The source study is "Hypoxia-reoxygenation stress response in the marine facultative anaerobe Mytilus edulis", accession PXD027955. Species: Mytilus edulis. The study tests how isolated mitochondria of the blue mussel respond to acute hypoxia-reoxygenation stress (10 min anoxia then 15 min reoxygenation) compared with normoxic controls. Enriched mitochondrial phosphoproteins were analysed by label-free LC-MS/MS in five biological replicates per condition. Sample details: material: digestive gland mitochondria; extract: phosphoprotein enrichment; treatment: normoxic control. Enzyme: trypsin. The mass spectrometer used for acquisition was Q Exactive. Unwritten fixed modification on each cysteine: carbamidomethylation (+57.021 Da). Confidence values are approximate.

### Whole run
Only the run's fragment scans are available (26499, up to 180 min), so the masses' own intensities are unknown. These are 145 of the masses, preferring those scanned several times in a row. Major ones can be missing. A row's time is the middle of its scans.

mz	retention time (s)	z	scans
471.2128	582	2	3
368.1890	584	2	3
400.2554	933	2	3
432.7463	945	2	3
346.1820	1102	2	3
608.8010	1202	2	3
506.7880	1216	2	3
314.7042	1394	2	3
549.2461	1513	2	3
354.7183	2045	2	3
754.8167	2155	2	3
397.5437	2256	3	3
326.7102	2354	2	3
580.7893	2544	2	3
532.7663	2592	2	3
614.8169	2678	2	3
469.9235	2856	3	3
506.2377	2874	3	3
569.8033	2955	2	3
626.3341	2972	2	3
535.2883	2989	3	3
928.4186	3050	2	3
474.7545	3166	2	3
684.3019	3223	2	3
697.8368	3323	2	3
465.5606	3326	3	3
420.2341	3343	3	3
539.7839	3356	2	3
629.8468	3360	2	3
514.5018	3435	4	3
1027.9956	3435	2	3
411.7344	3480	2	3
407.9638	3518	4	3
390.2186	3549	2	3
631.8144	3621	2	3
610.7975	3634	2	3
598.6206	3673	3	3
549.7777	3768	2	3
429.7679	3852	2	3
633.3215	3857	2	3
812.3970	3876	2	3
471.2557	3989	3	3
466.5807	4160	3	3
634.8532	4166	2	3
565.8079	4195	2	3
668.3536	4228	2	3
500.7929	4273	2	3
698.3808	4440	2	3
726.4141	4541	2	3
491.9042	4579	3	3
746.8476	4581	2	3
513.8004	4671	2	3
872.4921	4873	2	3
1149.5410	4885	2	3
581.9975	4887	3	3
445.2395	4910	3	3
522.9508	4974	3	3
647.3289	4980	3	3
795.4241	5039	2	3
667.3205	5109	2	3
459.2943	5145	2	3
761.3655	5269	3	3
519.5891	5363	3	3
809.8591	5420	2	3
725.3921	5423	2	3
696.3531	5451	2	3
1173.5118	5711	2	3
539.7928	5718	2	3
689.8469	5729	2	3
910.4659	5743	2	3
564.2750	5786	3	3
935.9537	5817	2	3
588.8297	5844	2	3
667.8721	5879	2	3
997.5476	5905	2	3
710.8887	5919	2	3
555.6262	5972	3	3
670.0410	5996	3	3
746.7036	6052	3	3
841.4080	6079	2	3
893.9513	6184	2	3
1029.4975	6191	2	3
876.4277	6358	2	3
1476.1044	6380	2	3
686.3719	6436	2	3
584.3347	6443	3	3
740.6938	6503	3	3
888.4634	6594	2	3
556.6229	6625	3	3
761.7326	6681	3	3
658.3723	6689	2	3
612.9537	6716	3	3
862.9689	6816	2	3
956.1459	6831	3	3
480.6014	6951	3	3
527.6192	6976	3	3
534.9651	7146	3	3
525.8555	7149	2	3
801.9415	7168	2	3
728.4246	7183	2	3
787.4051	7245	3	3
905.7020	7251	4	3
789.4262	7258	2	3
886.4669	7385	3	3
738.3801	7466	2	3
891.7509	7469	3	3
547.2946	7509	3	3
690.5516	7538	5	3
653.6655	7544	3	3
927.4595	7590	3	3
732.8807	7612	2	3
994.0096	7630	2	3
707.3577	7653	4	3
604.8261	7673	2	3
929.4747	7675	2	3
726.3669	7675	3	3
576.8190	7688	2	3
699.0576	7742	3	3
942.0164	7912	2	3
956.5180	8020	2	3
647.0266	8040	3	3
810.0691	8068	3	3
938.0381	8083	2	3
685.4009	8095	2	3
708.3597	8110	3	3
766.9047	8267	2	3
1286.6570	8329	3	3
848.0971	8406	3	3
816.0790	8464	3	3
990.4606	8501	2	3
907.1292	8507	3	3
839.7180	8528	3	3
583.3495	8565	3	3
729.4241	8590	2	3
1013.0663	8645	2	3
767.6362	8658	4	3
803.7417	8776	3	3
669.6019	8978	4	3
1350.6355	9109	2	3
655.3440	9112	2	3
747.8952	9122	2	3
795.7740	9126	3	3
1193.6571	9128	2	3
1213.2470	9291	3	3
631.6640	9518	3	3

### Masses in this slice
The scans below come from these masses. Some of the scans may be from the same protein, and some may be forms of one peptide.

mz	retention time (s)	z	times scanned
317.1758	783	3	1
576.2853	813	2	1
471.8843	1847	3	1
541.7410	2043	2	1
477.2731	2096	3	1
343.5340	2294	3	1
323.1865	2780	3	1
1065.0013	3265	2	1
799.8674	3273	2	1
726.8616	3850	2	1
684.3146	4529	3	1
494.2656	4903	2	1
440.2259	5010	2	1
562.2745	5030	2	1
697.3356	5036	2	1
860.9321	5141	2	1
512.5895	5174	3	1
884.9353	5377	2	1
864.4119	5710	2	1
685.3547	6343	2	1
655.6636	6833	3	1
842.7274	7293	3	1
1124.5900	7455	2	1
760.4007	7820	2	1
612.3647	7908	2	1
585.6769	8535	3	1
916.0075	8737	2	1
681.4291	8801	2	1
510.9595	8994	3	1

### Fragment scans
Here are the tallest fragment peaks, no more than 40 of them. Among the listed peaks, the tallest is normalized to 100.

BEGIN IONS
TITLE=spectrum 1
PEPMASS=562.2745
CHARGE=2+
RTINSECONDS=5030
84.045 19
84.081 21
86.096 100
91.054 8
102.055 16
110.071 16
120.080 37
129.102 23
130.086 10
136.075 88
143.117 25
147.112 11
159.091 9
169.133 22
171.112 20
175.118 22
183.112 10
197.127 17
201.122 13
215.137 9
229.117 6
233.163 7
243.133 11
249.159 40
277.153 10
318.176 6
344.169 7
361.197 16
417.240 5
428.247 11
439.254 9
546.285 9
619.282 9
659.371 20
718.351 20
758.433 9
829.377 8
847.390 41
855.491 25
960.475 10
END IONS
Explained peaks:
175.118 y1+ +R
361.197 y2+ +W
619.282 y4+ +EE
718.351 y5+ +V
847.390 y6+ +E
960.475 y7+ +L
277.153 b2+ +YL
344.169 y2-NH3+
829.377 y6-H2O+
249.159 a2+
201.122 int EV-CO
215.137 int LE-CO
229.117 int EV
243.133 int LE
84.045 imm(E-H2O)
86.096 imm(L/I)
102.055 imm(E)
136.075 imm(Y)
159.091 imm(W)
Assignment: YLEVEEWR
Chance of being right: 99%

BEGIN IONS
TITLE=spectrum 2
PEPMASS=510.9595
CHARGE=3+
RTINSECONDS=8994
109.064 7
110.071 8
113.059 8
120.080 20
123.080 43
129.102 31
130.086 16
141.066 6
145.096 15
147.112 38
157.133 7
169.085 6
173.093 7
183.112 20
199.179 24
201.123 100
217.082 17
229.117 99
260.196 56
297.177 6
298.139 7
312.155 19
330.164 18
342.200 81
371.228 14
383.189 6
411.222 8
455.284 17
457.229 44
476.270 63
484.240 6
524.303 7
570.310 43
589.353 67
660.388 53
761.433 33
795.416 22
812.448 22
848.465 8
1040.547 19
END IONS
Explained peaks:
147.112 y1+ +K
260.196 y2+ +L
476.270 y4+ +SE
589.353 y5+ +L
660.388 y6+ +A
761.433 y7+ +T
848.465 y8+ +S
229.117 b2+ +ID
342.200 b3+ +I
455.284 b4+ +I
570.310 b5+ +D
129.102 y1-H2O+
130.086 y1-NH3+
371.228 y3-H2O+
201.123 a2+
145.096 int TA-CO
173.093 int TA
217.082 int SE
312.155 int LSE-H2O
330.164 int LSE
457.229 int DIID
Assignment: IDIIDLSTALSELK
Chance of being right: 99%

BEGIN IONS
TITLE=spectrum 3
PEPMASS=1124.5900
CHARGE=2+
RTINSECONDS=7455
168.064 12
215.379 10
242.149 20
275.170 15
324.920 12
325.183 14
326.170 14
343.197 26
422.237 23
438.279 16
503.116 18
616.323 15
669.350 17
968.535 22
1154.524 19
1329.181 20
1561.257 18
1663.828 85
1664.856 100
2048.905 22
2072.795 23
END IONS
Explained peaks:
275.170 y3+ +GAK
422.237 y4+ +F
968.535 y9+
1663.828 y16+
242.149 b2+ +QL
343.197 b3+ +T
325.183 b3-H2O+
326.170 b3-NH3+
438.279 b4-H2O+
Assignment: QLTLQPQLGNADLNATFFGAK as its M+1 isotope
Chance of being right: 85%

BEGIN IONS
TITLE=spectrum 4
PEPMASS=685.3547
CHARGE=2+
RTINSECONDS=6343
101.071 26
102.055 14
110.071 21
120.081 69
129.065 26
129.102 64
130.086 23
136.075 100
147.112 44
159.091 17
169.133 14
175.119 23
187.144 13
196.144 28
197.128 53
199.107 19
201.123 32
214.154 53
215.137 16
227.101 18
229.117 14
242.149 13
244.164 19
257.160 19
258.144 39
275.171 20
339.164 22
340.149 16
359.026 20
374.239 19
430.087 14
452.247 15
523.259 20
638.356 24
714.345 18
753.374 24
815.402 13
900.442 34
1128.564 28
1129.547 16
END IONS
Explained peaks:
147.112 y1+ +K
275.171 y2+ +Q
374.239 y3+ +V
753.374 y6+ +DTY
900.442 y7+ +F
1128.564 y9+ +DL
242.149 b2+ +QI
129.102 y1-H2O+
130.086 y1-NH3+
257.160 y2-H2O+
258.144 y2-NH3+
339.164 b3-H2O+
340.149 b3-NH3+
452.247 b4-H2O+
714.345 b6-H2O+
101.071 a1+
214.154 a2+
201.123 int ID-CO
229.117 int ID
120.081 imm(F)
136.075 imm(Y)
Assignment: QIDLFDTYVQK
Chance of being right: 99%

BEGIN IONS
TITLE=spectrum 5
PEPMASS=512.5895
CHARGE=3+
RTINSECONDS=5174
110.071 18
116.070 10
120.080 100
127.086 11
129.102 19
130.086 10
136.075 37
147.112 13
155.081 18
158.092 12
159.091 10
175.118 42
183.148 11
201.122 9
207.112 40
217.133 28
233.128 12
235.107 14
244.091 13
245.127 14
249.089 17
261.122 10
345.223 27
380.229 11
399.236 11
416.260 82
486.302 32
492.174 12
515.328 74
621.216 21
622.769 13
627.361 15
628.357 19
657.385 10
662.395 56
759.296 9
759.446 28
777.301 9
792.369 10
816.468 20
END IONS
Explained peaks:
175.118 y1+ +R
345.223 y3+ +GL
416.260 y4+ +A
515.328 y5+ +V
662.395 y6+ +F
759.446 y7+ +P
380.229 y7++
816.468 y8+ +G
249.089 b2+ +M(+15.99)T
492.174 b4+ +NE
621.216 b5+ +E
777.301 b7+ +VG
158.092 y1-NH3+
399.236 y4-NH3+
759.296 b7-H2O+
127.086 int GP-CO
155.081 int GP
217.133 int PF-CO
244.091 int NE
245.127 int PF
120.080 imm(F)
Assignment: M(+15.99)TNEEVGPFVAGLR
Chance of being right: 99%

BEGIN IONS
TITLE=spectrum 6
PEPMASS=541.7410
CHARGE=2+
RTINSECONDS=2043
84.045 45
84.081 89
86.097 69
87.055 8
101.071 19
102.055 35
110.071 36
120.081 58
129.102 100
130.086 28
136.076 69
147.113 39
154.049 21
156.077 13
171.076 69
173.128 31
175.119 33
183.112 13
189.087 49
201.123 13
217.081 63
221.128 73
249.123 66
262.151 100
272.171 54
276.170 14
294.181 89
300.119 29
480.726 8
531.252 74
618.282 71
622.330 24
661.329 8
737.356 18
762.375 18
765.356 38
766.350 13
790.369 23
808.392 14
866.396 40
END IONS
Explained peaks:
175.119 y1+ +R
262.151 y2+ +S
531.252 y5+ +PGD
618.282 y6+ +S
765.356 y7+ +F
866.396 y8+ +T
217.081 b2+ +SE
300.119 b3-H2O+
189.087 a2+
84.045 imm(E-H2O)
102.055 imm(E)
120.081 imm(F)
Assignment: SETFSPGDSR
Chance of being right: 99%

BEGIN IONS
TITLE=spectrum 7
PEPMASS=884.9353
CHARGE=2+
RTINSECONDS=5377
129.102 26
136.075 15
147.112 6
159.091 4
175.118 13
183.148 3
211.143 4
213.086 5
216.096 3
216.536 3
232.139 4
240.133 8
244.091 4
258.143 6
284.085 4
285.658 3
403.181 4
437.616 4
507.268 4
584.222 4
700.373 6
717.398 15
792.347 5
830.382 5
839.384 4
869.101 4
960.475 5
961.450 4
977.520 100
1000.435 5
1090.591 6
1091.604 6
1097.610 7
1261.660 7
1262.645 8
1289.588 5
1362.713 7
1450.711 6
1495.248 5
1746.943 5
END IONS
Explained peaks:
175.118 y1+ +R
232.139 y2+ +G
507.268 y4+ +FQ
717.398 y6+ +PI
977.520 y8+ +PY
1090.591 y9+ +I
1261.660 y11+ +GN
1362.713 y12+ +T
792.347 b8+
700.373 y6-NH3+
960.475 y8-NH3+
183.148 int IP-CO
211.143 int IP
136.075 imm(Y)
1091.604 y9+ isotope
Assignment: TAM(+15.99)STGNIPYPIFQGR
Chance of being right: 99%

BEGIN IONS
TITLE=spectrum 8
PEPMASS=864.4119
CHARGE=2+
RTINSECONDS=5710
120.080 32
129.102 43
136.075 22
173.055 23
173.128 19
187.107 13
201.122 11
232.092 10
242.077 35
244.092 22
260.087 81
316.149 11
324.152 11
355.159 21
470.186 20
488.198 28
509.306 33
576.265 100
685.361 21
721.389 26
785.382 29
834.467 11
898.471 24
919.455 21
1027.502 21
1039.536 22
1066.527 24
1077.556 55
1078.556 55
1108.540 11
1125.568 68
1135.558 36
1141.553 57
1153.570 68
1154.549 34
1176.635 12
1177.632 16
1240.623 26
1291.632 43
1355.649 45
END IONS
Explained peaks:
509.306 y4+
785.382 y6+ +M(+15.99)E
898.471 y7+ +I
1027.502 y8+ +E
1141.553 y9+ +N
1240.623 y10+ +V
1355.649 y11+ +D
173.055 b2+ +DG
260.087 b3+ +S
488.198 b5+ +ID
129.102 y1-H2O+
721.389 y6-CH4SO+
834.467 y7-CH4SO+
1077.556 y9-CH4SO+
242.077 b3-H2O+
355.159 b4-H2O+
470.186 b5-H2O+
232.092 a3+
316.149 int SID
120.080 imm(F)
1078.556 y9-CH4SO+ isotope
Assignment: DGSIDVNEIM(+15.99)ESFKK
Chance of being right: 99%

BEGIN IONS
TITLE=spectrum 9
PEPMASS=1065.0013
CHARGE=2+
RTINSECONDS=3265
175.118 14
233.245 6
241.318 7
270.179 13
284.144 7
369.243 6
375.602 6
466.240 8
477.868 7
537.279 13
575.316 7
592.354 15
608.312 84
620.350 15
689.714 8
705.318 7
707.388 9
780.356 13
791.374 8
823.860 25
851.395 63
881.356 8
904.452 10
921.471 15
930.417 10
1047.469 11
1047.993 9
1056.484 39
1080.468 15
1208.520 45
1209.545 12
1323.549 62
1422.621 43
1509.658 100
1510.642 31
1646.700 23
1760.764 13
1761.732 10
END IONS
Explained peaks:
175.118 y1+ +R
466.240 y3+ +YQ
537.279 y4+ +A
608.312 y5+ +A
780.356 y7+ +GD
851.395 y8+ +A
1080.468 y10+ +ND
1208.520 y11+ +Q
1323.549 y12+ +D
1422.621 y13+ +V
1509.658 y14+ +S
1646.700 y15+ +H
823.860 y15++
1760.764 y16+ +N
930.417 y17++ +V
270.179 b3+ +LGV
369.243 b4+ +V
620.350 b6+ +NH
707.388 b7+ +S
921.471 b9+ +VD
705.318 y6-H2O+
904.452 b9-NH3+
592.354 a6+
1056.484 p-NH3++
Assignment: LGVVNHSVDQNDAGDAAYQR
Chance of being right: 99%

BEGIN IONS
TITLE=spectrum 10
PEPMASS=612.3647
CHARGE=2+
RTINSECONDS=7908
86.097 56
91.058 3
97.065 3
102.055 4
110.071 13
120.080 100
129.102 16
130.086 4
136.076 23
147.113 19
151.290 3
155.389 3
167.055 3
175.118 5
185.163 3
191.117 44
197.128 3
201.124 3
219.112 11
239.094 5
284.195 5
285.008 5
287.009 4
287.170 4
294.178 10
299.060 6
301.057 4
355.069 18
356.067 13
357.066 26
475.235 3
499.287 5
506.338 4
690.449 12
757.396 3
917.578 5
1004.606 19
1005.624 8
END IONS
Explained peaks:
147.113 y1+ +K
294.178 y2+ +F
506.338 y4+ +VL
690.449 y6+ +IA
917.578 y9+ +GGI
1004.606 y10+ +S
219.112 b2+ +AF
129.102 y1-H2O+
130.086 y1-NH3+
191.117 a2+
284.195 int GII
86.097 imm(L/I)
120.080 imm(F)
Assignment: AFSGGIIAVLFK as its M+1 isotope
Chance of being right: 99%

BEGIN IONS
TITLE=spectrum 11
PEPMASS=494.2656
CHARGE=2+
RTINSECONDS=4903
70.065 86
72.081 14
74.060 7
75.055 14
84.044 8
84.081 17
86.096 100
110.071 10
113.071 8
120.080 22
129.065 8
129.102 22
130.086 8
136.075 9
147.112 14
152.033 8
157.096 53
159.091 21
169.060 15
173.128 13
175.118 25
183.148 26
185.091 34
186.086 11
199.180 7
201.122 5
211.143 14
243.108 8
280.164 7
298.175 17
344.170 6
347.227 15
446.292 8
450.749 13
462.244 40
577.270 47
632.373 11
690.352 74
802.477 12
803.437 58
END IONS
Explained peaks:
175.118 y1+ +R
462.244 y3+ +TW
577.270 y4+ +D
690.352 y5+ +L
803.437 y6+ +L
450.749 y7++ +P
185.091 b2+ +SP
298.175 b3+ +L
344.170 y2-NH3+
280.164 b3-H2O+
157.096 a2+
183.148 int PL-CO
211.143 int PL
70.065 imm(P)
74.060 imm(T)
86.096 imm(L/I)
159.091 imm(W)
Assignment: SPLLDTWR
Chance of being right: 99%

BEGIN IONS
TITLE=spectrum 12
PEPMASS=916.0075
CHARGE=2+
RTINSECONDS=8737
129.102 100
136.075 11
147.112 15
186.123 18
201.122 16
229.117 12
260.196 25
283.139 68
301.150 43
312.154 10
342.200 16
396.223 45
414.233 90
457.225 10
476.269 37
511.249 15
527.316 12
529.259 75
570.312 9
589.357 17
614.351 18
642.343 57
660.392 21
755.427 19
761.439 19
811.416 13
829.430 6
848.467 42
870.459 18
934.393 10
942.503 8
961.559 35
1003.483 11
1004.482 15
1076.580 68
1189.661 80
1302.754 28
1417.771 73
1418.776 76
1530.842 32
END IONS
Relative to scan 2, the neutral mass is about 300.14 Da heavier. Recurring here: that scan's y1+, y2+, y4+, y5+, y6+, y7+ and y8+. Moved by the same mass: scan 2's b2+ to 529.259 (b5+ here), b3+ to 642.343 (b6+ here), b4+ to 755.427 (b7+ here), b5+ to 870.459 (b8+ here).
Explained peaks:
147.112 y1+ +K
260.196 y2+ +L
476.269 y4+ +SE
589.357 y5+ +L
660.392 y6+ +A
761.439 y7+ +T
848.467 y8+ +S
961.559 y9+ +L
1076.580 y10+ +D
1189.661 y11+ +I
1302.754 y12+ +I
1417.771 y13+ +D
301.150 b3+ +DGK
414.233 b4+ +I
529.259 b5+ +D
642.343 b6+ +I
755.427 b7+ +I
870.459 b8+ +D
129.102 y1-H2O+
283.139 b3-H2O+
396.223 b4-H2O+
511.249 b5-H2O+
614.351 a6+
186.123 int GK
201.122 int LS
229.117 int ID
342.200 int IDI
457.225 int DIID
1418.776 y13+ isotope
Assignment: DGKIDIIDLSTALSELK
Chance of being right: 99%

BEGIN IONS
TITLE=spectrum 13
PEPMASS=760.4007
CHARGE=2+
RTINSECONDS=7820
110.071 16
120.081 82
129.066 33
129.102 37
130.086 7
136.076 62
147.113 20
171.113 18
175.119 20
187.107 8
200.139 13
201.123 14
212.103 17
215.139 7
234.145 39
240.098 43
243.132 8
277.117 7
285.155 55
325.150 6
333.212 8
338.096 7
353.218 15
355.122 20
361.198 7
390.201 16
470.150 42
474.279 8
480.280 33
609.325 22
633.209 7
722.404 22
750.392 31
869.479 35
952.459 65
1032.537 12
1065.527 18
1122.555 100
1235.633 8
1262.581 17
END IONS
Explained peaks:
175.119 y1+ +R
361.198 y2+ +W
474.279 y3+ +I
750.392 y5+ +FE
952.459 y7+ +SD
1065.527 y8+ +I
1122.555 y9+ +G
1235.633 y10+ +I
171.113 b2+ +IG
285.155 b3+ +N
201.123 int IS
215.139 int EI-CO
243.132 int EI
277.117 int FE
390.201 int FEI
120.081 imm(F)
Assignment: IGNIGISDFEIWR
Chance of being right: 99%

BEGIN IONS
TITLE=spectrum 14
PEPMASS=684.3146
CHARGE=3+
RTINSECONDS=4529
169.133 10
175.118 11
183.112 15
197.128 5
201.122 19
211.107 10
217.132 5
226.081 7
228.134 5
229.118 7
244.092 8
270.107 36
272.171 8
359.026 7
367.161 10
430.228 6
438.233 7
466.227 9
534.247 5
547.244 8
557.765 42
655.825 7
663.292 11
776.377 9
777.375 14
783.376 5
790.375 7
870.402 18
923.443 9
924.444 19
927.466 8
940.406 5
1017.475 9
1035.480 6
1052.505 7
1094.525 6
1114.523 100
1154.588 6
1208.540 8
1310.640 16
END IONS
Explained peaks:
175.118 y1+ +R
547.244 y4+ +EQD
783.376 y6+ +VH
870.402 y7+ +S
1017.475 y8+ +F
1114.523 y9+ +P
557.765 y9++
1310.640 y11+ +PV
655.825 y11++
790.375 y14++ +PGD
229.118 b2+ +EV
211.107 b2-H2O+
201.122 a2+
169.133 int PV-CO
197.128 int PV
226.081 int EN-H2O
244.092 int EN
270.107 int PGD
367.161 int PGDP
466.227 int PGDPV
Assignment: EVENPGDPVPFSVHEQDR
Chance of being right: 90%

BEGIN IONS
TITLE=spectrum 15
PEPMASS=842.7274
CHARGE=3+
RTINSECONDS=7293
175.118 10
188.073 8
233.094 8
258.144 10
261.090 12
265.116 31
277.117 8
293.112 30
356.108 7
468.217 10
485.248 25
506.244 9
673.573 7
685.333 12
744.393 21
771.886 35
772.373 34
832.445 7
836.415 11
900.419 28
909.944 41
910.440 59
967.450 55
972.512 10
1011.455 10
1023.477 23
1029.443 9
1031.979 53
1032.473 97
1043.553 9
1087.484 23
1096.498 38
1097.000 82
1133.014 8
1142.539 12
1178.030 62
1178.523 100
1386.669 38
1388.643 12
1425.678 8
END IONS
Explained peaks:
175.118 y1+ +R
485.248 y3+ +FY
685.333 y5+ +AE
900.419 y7+ +QS
1142.539 y9+ +LE
1386.669 y11+ +PF
771.886 y12++ +R
836.415 y13++ +E
909.944 y14++ +F
967.450 y15++ +D
1031.979 y16++ +E
1096.498 y17++ +E
1178.030 y18++ +Y
468.217 y3-NH3+
1011.455 y8-H2O+
1023.477 y16-NH3++
1087.484 y17-H2O++
265.116 int YE-CO
277.117 int FE
293.112 int YE
910.440 y14++ isotope
1032.473 y16++ isotope
1097.000 y17++ isotope
1178.523 y18++ isotope
Assignment: AVYEEDFERPFLEQSAEFYR as its M+1 isotope
Chance of being right: 99%

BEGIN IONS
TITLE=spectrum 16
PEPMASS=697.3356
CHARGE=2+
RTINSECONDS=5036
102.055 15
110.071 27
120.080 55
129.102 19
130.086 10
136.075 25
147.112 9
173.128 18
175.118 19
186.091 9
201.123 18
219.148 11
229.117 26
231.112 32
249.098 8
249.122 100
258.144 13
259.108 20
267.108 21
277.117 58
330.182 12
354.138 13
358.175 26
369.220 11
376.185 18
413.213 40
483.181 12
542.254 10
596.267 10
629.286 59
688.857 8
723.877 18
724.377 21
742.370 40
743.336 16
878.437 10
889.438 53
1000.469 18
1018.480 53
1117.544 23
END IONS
Explained peaks:
147.112 y1+ +K
413.213 y3+ +HE
542.254 y4+ +E
629.286 y5+ +S
742.370 y6+ +I
889.438 y7+ +F
1018.480 y8+ +E
1117.544 y9+ +V
277.117 b2+ +EF
376.185 b3+ +V
129.102 y1-H2O+
130.086 y1-NH3+
258.144 y2-H2O+
1000.469 y8-H2O+
259.108 b2-H2O+
358.175 b3-H2O+
102.055 a1+
249.122 a2+
173.128 int IS-CO
201.123 int IS
229.117 int VE
249.098 int EH-H2O
267.108 int EH
354.138 int SEH
483.181 int SEHE
110.071 imm(H)
120.080 imm(F)
Assignment: EFVEFISEHEK
Chance of being right: 99%

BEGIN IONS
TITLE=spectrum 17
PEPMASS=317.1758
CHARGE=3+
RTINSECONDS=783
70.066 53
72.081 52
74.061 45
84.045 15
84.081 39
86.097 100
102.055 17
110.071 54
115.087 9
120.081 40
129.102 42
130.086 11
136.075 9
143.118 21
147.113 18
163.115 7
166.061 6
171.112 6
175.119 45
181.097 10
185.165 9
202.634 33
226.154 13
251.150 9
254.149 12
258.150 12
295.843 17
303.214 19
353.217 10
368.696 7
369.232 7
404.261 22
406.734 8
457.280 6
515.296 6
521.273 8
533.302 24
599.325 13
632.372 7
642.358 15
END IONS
Explained peaks:
175.119 y1+ +R
303.214 y2+ +K
404.261 y3+ +T
202.634 y3++
533.302 y4+ +E
632.372 y5+ +V
515.296 y4-H2O+
258.150 y4-H2O++
254.149 b3-CH4SO+
353.217 b4-CH4SO+
295.843 p-CH4SO+++
72.081 imm(V)
74.061 imm(T)
84.045 imm(E-H2O)
84.081 imm(K-NH3)
86.097 imm(L/I)
102.055 imm(E)
Assignment: M(+15.99)GLVETKR
Chance of being right: 99%

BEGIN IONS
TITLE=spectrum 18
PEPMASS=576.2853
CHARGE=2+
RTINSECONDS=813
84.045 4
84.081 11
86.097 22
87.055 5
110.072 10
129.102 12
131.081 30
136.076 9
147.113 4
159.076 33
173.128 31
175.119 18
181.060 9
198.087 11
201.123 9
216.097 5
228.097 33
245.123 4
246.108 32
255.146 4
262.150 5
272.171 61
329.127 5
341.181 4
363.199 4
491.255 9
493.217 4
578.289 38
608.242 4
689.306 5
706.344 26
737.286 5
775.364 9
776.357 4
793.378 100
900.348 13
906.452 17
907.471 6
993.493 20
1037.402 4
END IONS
Explained peaks:
175.119 y1+ +R
262.150 y2+ +S
363.199 y3+ +T
491.255 y4+ +Q
578.289 y5+ +S
706.344 y6+ +Q
793.378 y7+ +S
906.452 y8+ +L
993.493 y9+ +S
159.076 b2+ +SA
246.108 b3+ +S
245.123 y2-NH3+
775.364 y7-H2O+
776.357 y7-NH3+
228.097 b3-H2O+
341.181 b4-H2O+
131.081 a2+
173.128 int SL-CO
198.087 int SQ-H2O
201.123 int SL
216.097 int SQ
84.045 imm(Q-NH3)
86.097 imm(L/I)
Assignment: SASLSQSQTSR
Chance of being right: 99%

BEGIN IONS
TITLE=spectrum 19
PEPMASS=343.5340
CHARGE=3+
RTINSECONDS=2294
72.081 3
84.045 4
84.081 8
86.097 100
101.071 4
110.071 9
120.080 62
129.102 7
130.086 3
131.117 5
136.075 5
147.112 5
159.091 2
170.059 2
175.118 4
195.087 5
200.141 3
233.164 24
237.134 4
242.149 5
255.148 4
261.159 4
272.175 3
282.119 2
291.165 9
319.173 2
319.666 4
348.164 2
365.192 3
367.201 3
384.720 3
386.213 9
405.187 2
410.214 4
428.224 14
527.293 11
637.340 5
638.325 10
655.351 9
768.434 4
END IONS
Explained peaks:
147.112 y1+ +K
291.165 y3+ +GS
428.224 y4+ +H
527.293 y5+ +V
655.351 y6+ +Q
768.434 y7+ +L
384.720 y7++
261.159 b2+ +IF
129.102 y1-H2O+
130.086 y1-NH3+
410.214 y4-H2O+
637.340 y6-H2O+
638.325 y6-NH3+
319.173 y6-H2O++
319.666 y6-NH3++
233.164 a2+
195.087 int HG
237.134 int VH
242.149 int LQ
282.119 int HGS
365.192 int QVH
72.081 imm(V)
84.045 imm(Q-NH3)
84.081 imm(K-NH3)
86.097 imm(L/I)
101.071 imm(Q)
110.071 imm(H)
120.080 imm(F)
Assignment: IFLQVHGSK
Chance of being right: 99%

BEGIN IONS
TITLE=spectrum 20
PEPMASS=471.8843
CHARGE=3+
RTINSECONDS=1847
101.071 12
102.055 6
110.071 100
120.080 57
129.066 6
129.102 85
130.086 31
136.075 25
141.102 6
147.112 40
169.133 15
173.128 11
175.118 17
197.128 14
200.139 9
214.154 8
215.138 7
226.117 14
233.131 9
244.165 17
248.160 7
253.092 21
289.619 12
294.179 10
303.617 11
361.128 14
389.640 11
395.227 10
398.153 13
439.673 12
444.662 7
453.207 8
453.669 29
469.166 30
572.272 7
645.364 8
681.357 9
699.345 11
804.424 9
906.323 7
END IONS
Explained peaks:
147.112 y1+ +K
294.179 y2+ +F
395.227 y3+ +T
253.092 b2+ +HD
469.166 b4+ +TN(+0.98)
303.617 b5++ +H
361.128 b6++ +D
389.640 b7++ +G
906.323 b8+ +Q
453.669 b8++
129.102 y1-H2O+
130.086 y1-NH3+
572.272 y10-H2O++
444.662 b8-H2O++
197.128 int IT-H2O
215.138 int IT
101.071 imm(Q)
110.071 imm(H)
120.080 imm(F)
Assignment: HDTN(+0.98)HDGQITFK
Chance of being right: 98%

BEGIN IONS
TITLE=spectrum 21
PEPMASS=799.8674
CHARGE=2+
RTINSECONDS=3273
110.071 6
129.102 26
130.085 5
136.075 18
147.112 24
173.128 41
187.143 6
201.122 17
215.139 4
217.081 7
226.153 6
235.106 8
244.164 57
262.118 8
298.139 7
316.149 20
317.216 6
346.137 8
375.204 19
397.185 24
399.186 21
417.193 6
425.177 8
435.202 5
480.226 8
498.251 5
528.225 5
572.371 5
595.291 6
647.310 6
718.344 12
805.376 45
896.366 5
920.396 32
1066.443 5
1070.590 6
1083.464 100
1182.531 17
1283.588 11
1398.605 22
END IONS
Explained peaks:
647.310 y5+
718.344 y6+ +A
805.376 y7+ +S
920.396 y8+ +D
1083.464 y9+ +Y
1182.531 y10+ +V
1283.588 y11+ +T
1398.605 y12+ +D
201.122 b2+ +TV
316.149 b3+ +D
417.193 b4+ +T
1066.443 y9-NH3+
298.139 b3-H2O+
399.186 b4-H2O+
498.251 b5-H2O+
173.128 a2+
217.081 int DT
136.075 imm(Y)
Assignment: TVDTVYDSAEQNTR
Chance of being right: 99%

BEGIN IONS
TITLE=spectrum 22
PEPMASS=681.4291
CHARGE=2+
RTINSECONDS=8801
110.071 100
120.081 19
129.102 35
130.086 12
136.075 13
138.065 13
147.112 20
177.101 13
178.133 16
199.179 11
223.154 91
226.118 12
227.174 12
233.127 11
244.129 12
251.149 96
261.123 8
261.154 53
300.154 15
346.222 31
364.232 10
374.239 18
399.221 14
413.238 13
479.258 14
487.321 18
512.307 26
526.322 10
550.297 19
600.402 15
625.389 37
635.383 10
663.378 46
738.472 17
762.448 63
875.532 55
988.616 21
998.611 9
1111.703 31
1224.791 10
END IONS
Explained peaks:
147.112 y1+ +K
261.154 y2+ +N
374.239 y3+ +L
487.321 y4+ +L
600.402 y5+ +L
762.448 b6+
875.532 b7+ +L
988.616 b8+ +L
129.102 y1-H2O+
130.086 y1-NH3+
244.129 y2-NH3+
110.071 imm(H)
Assignment: QHLARRLLLNK
Chance of being right: 98%

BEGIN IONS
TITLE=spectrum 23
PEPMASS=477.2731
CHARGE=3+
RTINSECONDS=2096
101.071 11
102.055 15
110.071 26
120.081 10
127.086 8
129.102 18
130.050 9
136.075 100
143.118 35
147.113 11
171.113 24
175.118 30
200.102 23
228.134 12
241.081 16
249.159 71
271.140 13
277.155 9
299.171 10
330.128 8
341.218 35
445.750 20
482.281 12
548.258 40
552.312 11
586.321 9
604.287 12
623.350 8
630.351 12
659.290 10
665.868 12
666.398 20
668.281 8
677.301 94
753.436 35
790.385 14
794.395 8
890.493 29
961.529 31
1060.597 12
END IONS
Explained peaks:
175.118 y1+ +R
482.281 y4+ +GLH
666.398 y6+ +AL
753.436 y7+ +S
890.493 y8+ +H
445.750 y8++
961.529 y9+ +A
1060.597 y10+ +V
630.351 y12++ +AQ
665.868 y13++ +A
171.113 b2+ +VA
586.321 y11-NH3++
143.118 a2+
271.140 int AAQ
299.171 int AQV
101.071 imm(Q)
110.071 imm(H)
Assignment: VAAQVAHSALGLHR
Chance of being right: 99%

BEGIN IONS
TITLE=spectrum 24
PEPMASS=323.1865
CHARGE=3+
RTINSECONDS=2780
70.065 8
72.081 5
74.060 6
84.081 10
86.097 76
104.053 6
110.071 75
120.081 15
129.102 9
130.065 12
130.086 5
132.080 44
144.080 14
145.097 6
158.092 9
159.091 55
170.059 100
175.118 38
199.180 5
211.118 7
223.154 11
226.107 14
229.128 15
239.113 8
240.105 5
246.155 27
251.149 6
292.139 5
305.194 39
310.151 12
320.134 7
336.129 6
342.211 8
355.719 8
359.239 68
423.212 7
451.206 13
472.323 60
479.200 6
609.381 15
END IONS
Explained peaks:
175.118 y1+ +R
246.155 y2+ +A
359.239 y3+ +L
472.323 y4+ +I
609.381 y5+ +H
305.194 y5++
355.719 y6++ +T
158.092 y1-NH3+
229.128 y2-NH3+
342.211 y3-NH3+
211.118 int TH-CO
223.154 int HI-CO
239.113 int TH
251.149 int HI
292.139 int ATH-H2O
310.151 int ATH
74.060 imm(T)
86.097 imm(L/I)
110.071 imm(H)
159.091 imm(W)
Assignment: WATHILAR
Chance of being right: 99%

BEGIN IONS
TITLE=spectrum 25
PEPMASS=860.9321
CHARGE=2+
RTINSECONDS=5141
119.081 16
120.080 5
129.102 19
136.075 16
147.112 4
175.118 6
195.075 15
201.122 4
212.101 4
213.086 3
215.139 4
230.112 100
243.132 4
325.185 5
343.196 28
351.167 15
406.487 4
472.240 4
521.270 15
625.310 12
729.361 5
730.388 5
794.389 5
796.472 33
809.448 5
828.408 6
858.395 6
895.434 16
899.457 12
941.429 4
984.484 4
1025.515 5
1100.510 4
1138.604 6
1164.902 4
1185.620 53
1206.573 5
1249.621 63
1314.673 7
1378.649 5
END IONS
Explained peaks:
147.112 y1+ +K
351.167 y3+ +M(+15.99)G
521.270 y5+ +GI
794.389 y7+ +CL
895.434 y8+ +T
1249.621 y12+
625.310 y12++
1378.649 y13+ +E
230.112 b2+ +TQ
343.196 b3+ +I
472.240 b4+ +E
129.102 y1-H2O+
730.388 y7-CH4SO+
1185.620 y12-CH4SO+
1314.673 y13-CH4SO+
212.101 b2-H2O+
213.086 b2-NH3+
325.185 b3-H2O+
201.122 int SI
215.139 int IT
243.132 int IE
Assignment: TQIEPGSITCLGIM(+15.99)GK
Chance of being right: 99%

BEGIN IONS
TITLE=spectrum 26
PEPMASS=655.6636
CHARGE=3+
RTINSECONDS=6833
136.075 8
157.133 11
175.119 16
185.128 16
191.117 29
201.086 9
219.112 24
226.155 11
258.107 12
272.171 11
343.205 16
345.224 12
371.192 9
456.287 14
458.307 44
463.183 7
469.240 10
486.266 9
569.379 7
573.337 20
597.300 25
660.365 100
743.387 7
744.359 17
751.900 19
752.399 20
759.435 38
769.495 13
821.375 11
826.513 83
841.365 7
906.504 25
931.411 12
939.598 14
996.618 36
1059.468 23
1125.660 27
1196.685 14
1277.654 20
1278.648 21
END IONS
Explained peaks:
175.119 y1+ +R
345.224 y3+ +LG
458.307 y4+ +I
573.337 y5+ +D
660.365 y6+ +S
759.435 y7+ +V
906.504 y8+ +F
1277.654 y12+
751.900 y14++ +PK
219.112 b2+ +FA
463.183 b4+ +ED
931.411 b9+
1059.468 b10+ +Q
743.387 y14-NH3++
191.117 a2+
201.086 int AE
226.155 int PK
258.107 int EQ
469.240 int PKGGE
597.300 int PKGGEQ
752.399 y14++ isotope
1278.648 y12+ isotope
Assignment: FAEDPKGGEQFVSDILGR
Chance of being right: 99%

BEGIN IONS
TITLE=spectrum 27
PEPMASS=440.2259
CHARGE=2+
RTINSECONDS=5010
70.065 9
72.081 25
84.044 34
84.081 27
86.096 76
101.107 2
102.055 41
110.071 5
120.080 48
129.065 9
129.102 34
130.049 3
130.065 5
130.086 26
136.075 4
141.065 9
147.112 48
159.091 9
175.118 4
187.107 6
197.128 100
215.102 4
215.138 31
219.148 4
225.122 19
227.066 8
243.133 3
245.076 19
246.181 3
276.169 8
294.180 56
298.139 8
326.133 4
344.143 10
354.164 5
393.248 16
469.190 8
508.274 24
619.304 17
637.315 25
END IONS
Explained peaks:
147.112 y1+ +K
294.180 y2+ +F
393.248 y3+ +V
508.274 y4+ +D
637.315 y5+ +E
243.133 b2+ +EL
129.102 y1-H2O+
130.086 y1-NH3+
276.169 y2-H2O+
619.304 y5-H2O+
225.122 b2-H2O+
354.164 b3-H2O+
469.190 b4-H2O+
102.055 a1+
215.138 a2+
187.107 int DV-CO
215.102 int DV
227.066 int ED-H2O
245.076 int ED
326.133 int EDV-H2O
344.143 int EDV
72.081 imm(V)
84.044 imm(E-H2O)
84.081 imm(K-NH3)
86.096 imm(L/I)
101.107 imm(K)
120.080 imm(F)
Assignment: ELEDVFK
Chance of being right: 99%

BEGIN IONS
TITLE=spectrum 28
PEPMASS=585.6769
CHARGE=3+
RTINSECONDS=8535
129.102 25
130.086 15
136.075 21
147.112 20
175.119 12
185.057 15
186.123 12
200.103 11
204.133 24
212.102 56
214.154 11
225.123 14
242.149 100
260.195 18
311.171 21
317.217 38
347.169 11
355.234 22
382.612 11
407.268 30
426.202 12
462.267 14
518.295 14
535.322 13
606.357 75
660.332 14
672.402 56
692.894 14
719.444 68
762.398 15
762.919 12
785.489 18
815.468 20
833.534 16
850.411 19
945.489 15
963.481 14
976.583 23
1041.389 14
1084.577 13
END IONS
Explained peaks:
147.112 y1+ +K
260.195 y2+ +L
407.268 y3+ +F
204.133 y3++
535.322 y4+ +Q
606.357 y5+ +A
719.444 y6+ +L
976.583 y9+ +GSL
242.149 b2+ +LQ
355.234 b3+ +I
129.102 y1-H2O+
130.086 y1-NH3+
518.295 y4-NH3+
225.123 b2-NH3+
214.154 a2+
200.103 int AQ
212.102 int PN
311.171 int PNV
347.169 int AQF
Assignment: LQIPNVNGSLLAQFLK
Chance of being right: 99%

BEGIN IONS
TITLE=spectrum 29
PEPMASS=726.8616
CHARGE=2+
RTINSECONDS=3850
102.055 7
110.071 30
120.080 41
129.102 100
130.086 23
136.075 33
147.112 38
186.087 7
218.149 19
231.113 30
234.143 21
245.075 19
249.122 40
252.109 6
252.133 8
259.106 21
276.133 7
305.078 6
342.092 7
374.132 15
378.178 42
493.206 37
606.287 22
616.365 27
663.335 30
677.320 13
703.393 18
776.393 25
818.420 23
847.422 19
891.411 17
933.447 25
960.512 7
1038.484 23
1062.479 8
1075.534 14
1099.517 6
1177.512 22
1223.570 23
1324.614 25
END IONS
Explained peaks:
147.112 y1+ +K
218.149 y2+ +A
378.178 y3+ +C
493.206 y4+ +D
606.287 y5+ +I
776.393 y7+ +GI
891.411 y8+ +D
1038.484 y9+ +F
1223.570 y11+ +GQ
1324.614 y12+ +T
677.320 b6+
847.422 b8+ +GI
960.512 b9+ +I
1075.534 b10+ +D
129.102 y1-H2O+
130.086 y1-NH3+
186.087 int GQ
276.133 int QF
120.080 imm(F)
Assignment: KTGQFDGIIDCAK
Chance of being right: 99%
Another precursor seems to contribute: EFDEDDSPATISK/2 at m/z 727.32, with y2+ 234.143, y6+ 616.365, y7+ 703.393, y8+ 818.420, y9+ 933.447, y11+ 1177.512

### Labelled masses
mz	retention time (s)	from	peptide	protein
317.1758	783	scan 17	M(+15.99)GLVETKR	AUH (A0A8S3QPT5)
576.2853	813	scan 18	SASLSQSQTSR	non-specific serine/threonine protein kinase (A0A8S3TAA1)
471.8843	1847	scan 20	HDTN(+0.98)HDGQITFK	SLC25A23S (A0A8S3RCR9)
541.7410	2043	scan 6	SETFSPGDSR	non-specific serine/threonine protein kinase (A0A8S3TAA1)
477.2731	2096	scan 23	VAAQVAHSALGLHR	peptidyl-tRNA hydrolase (A0A8S3U458)
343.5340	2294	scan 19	IFLQVHGSK	SLC25A23S (A0A8S3RCR9)
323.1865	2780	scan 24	WATHILAR	IPO7 (A0A8S3PUA7)
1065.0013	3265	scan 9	LGVVNHSVDQNDAGDAAYQR	AUH (A0A8S3QPT5)
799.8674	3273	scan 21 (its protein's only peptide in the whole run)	TVDTVYDSAEQNTR	PRSS12 (A0A8S3SRX8) (rests on one peptide)
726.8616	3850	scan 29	KTGQFDGIIDCAK	SLC25A23S (A0A8S3RCR9)
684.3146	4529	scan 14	EVENPGDPVPFSVHEQDR	IPO7 (A0A8S3PUA7)
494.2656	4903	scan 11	SPLLDTWR	Transmembrane protein 87B,Transmembrane protein 87A (A0A8S3V881)
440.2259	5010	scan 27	ELEDVFK	IPO7 (A0A8S3PUA7)
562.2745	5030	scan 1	YLEVEEWR	Transcription elongation factor, mitochondrial (A0A8S3RD61)
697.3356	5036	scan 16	EFVEFISEHEK	SLC25A23S (A0A8S3RCR9)
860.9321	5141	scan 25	TQIEPGSITCLGIM(+15.99)GK	peptidyl-tRNA hydrolase (A0A8S3U458)
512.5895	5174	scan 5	M(+15.99)TNEEVGPFVAGLR	AUH (A0A8S3QPT5)
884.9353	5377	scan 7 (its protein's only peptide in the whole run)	TAM(+15.99)STGNIPYPIFQGR	SSD domain-containing protein (A0A8S3UCP2) (rests on one peptide)
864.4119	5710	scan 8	DGSIDVNEIM(+15.99)ESFKK	SLC25A23S (A0A8S3RCR9)
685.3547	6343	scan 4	QIDLFDTYVQK	Transcription elongation factor, mitochondrial (A0A8S3RD61)
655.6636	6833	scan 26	FAEDPKGGEQFVSDILGR	Hydroxyacyl-coenzyme A dehydrogenase, mitochondrial (A0A8S3RLD3)
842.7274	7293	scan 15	AVYEEDFERPFLEQSAEFYR as its M+1 isotope	CUL3 (A0A8S3RAM4)
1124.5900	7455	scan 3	QLTLQPQLGNADLNATFFGAK as its M+1 isotope	CUL3 (A0A8S3RAM4)
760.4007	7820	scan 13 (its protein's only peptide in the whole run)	IGNIGISDFEIWR	NUDT19 (A0A8S3V196) (rests on one peptide)
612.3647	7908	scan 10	AFSGGIIAVLFK as its M+1 isotope	IPO7 (A0A8S3PUA7)
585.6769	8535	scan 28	LQIPNVNGSLLAQFLK	IPO7 (A0A8S3PUA7)
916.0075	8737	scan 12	DGKIDIIDLSTALSELK	SLC25A23S (A0A8S3RCR9)
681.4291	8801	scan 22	QHLARRLLLNK	CUL3 (A0A8S3RAM4)
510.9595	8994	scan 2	IDIIDLSTALSELK	SLC25A23S (A0A8S3RCR9)

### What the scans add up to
- Scans 1 and 4: 2 peptides of Transcription elongation factor, mitochondrial (MEDL_20937, A0A8S3RD61). These scans cover residues 237-255 of its 408 residues.
- Scans 2, 8, 12, 16, 19, 20 and 29: 7 peptides of SLC25A23S (MEDL_18831, A0A8S3RCR9). These scans cover residues 31-47, 62-84, 98-112, 217-225 and 317-329 of its 468 residues.
- Scans 3, 15 and 22: 3 peptides of CUL3 (MEDL_20679, A0A8S3RAM4). These scans cover residues 191-210, 427-437 and 540-560 of its 765 residues.
- Scans 5, 9 and 17: 3 peptides of AUH (MEDL_12430, A0A8S3QPT5). These scans cover residues 189-202, 245-252 and 291-310 of its 362 residues.
- Scans 6 and 18: 2 peptides of non-specific serine/threonine protein kinase (MEDL_43254, A0A8S3TAA1). These scans cover residues 569-578 and 624-634 of its 852 residues.
- Scans 10, 14, 24, 27 and 28: 5 peptides of IPO7 (MEDL_3039, A0A8S3PUA7). These scans cover residues 72-89, 264-271, 296-307, 802-817 and 994-1000 of its 1035 residues.
- Scans 23 and 25: 2 peptides of peptidyl-tRNA hydrolase (MEDL_49357, A0A8S3U458). These scans cover residues 140-153 and 210-225 of its 239 residues.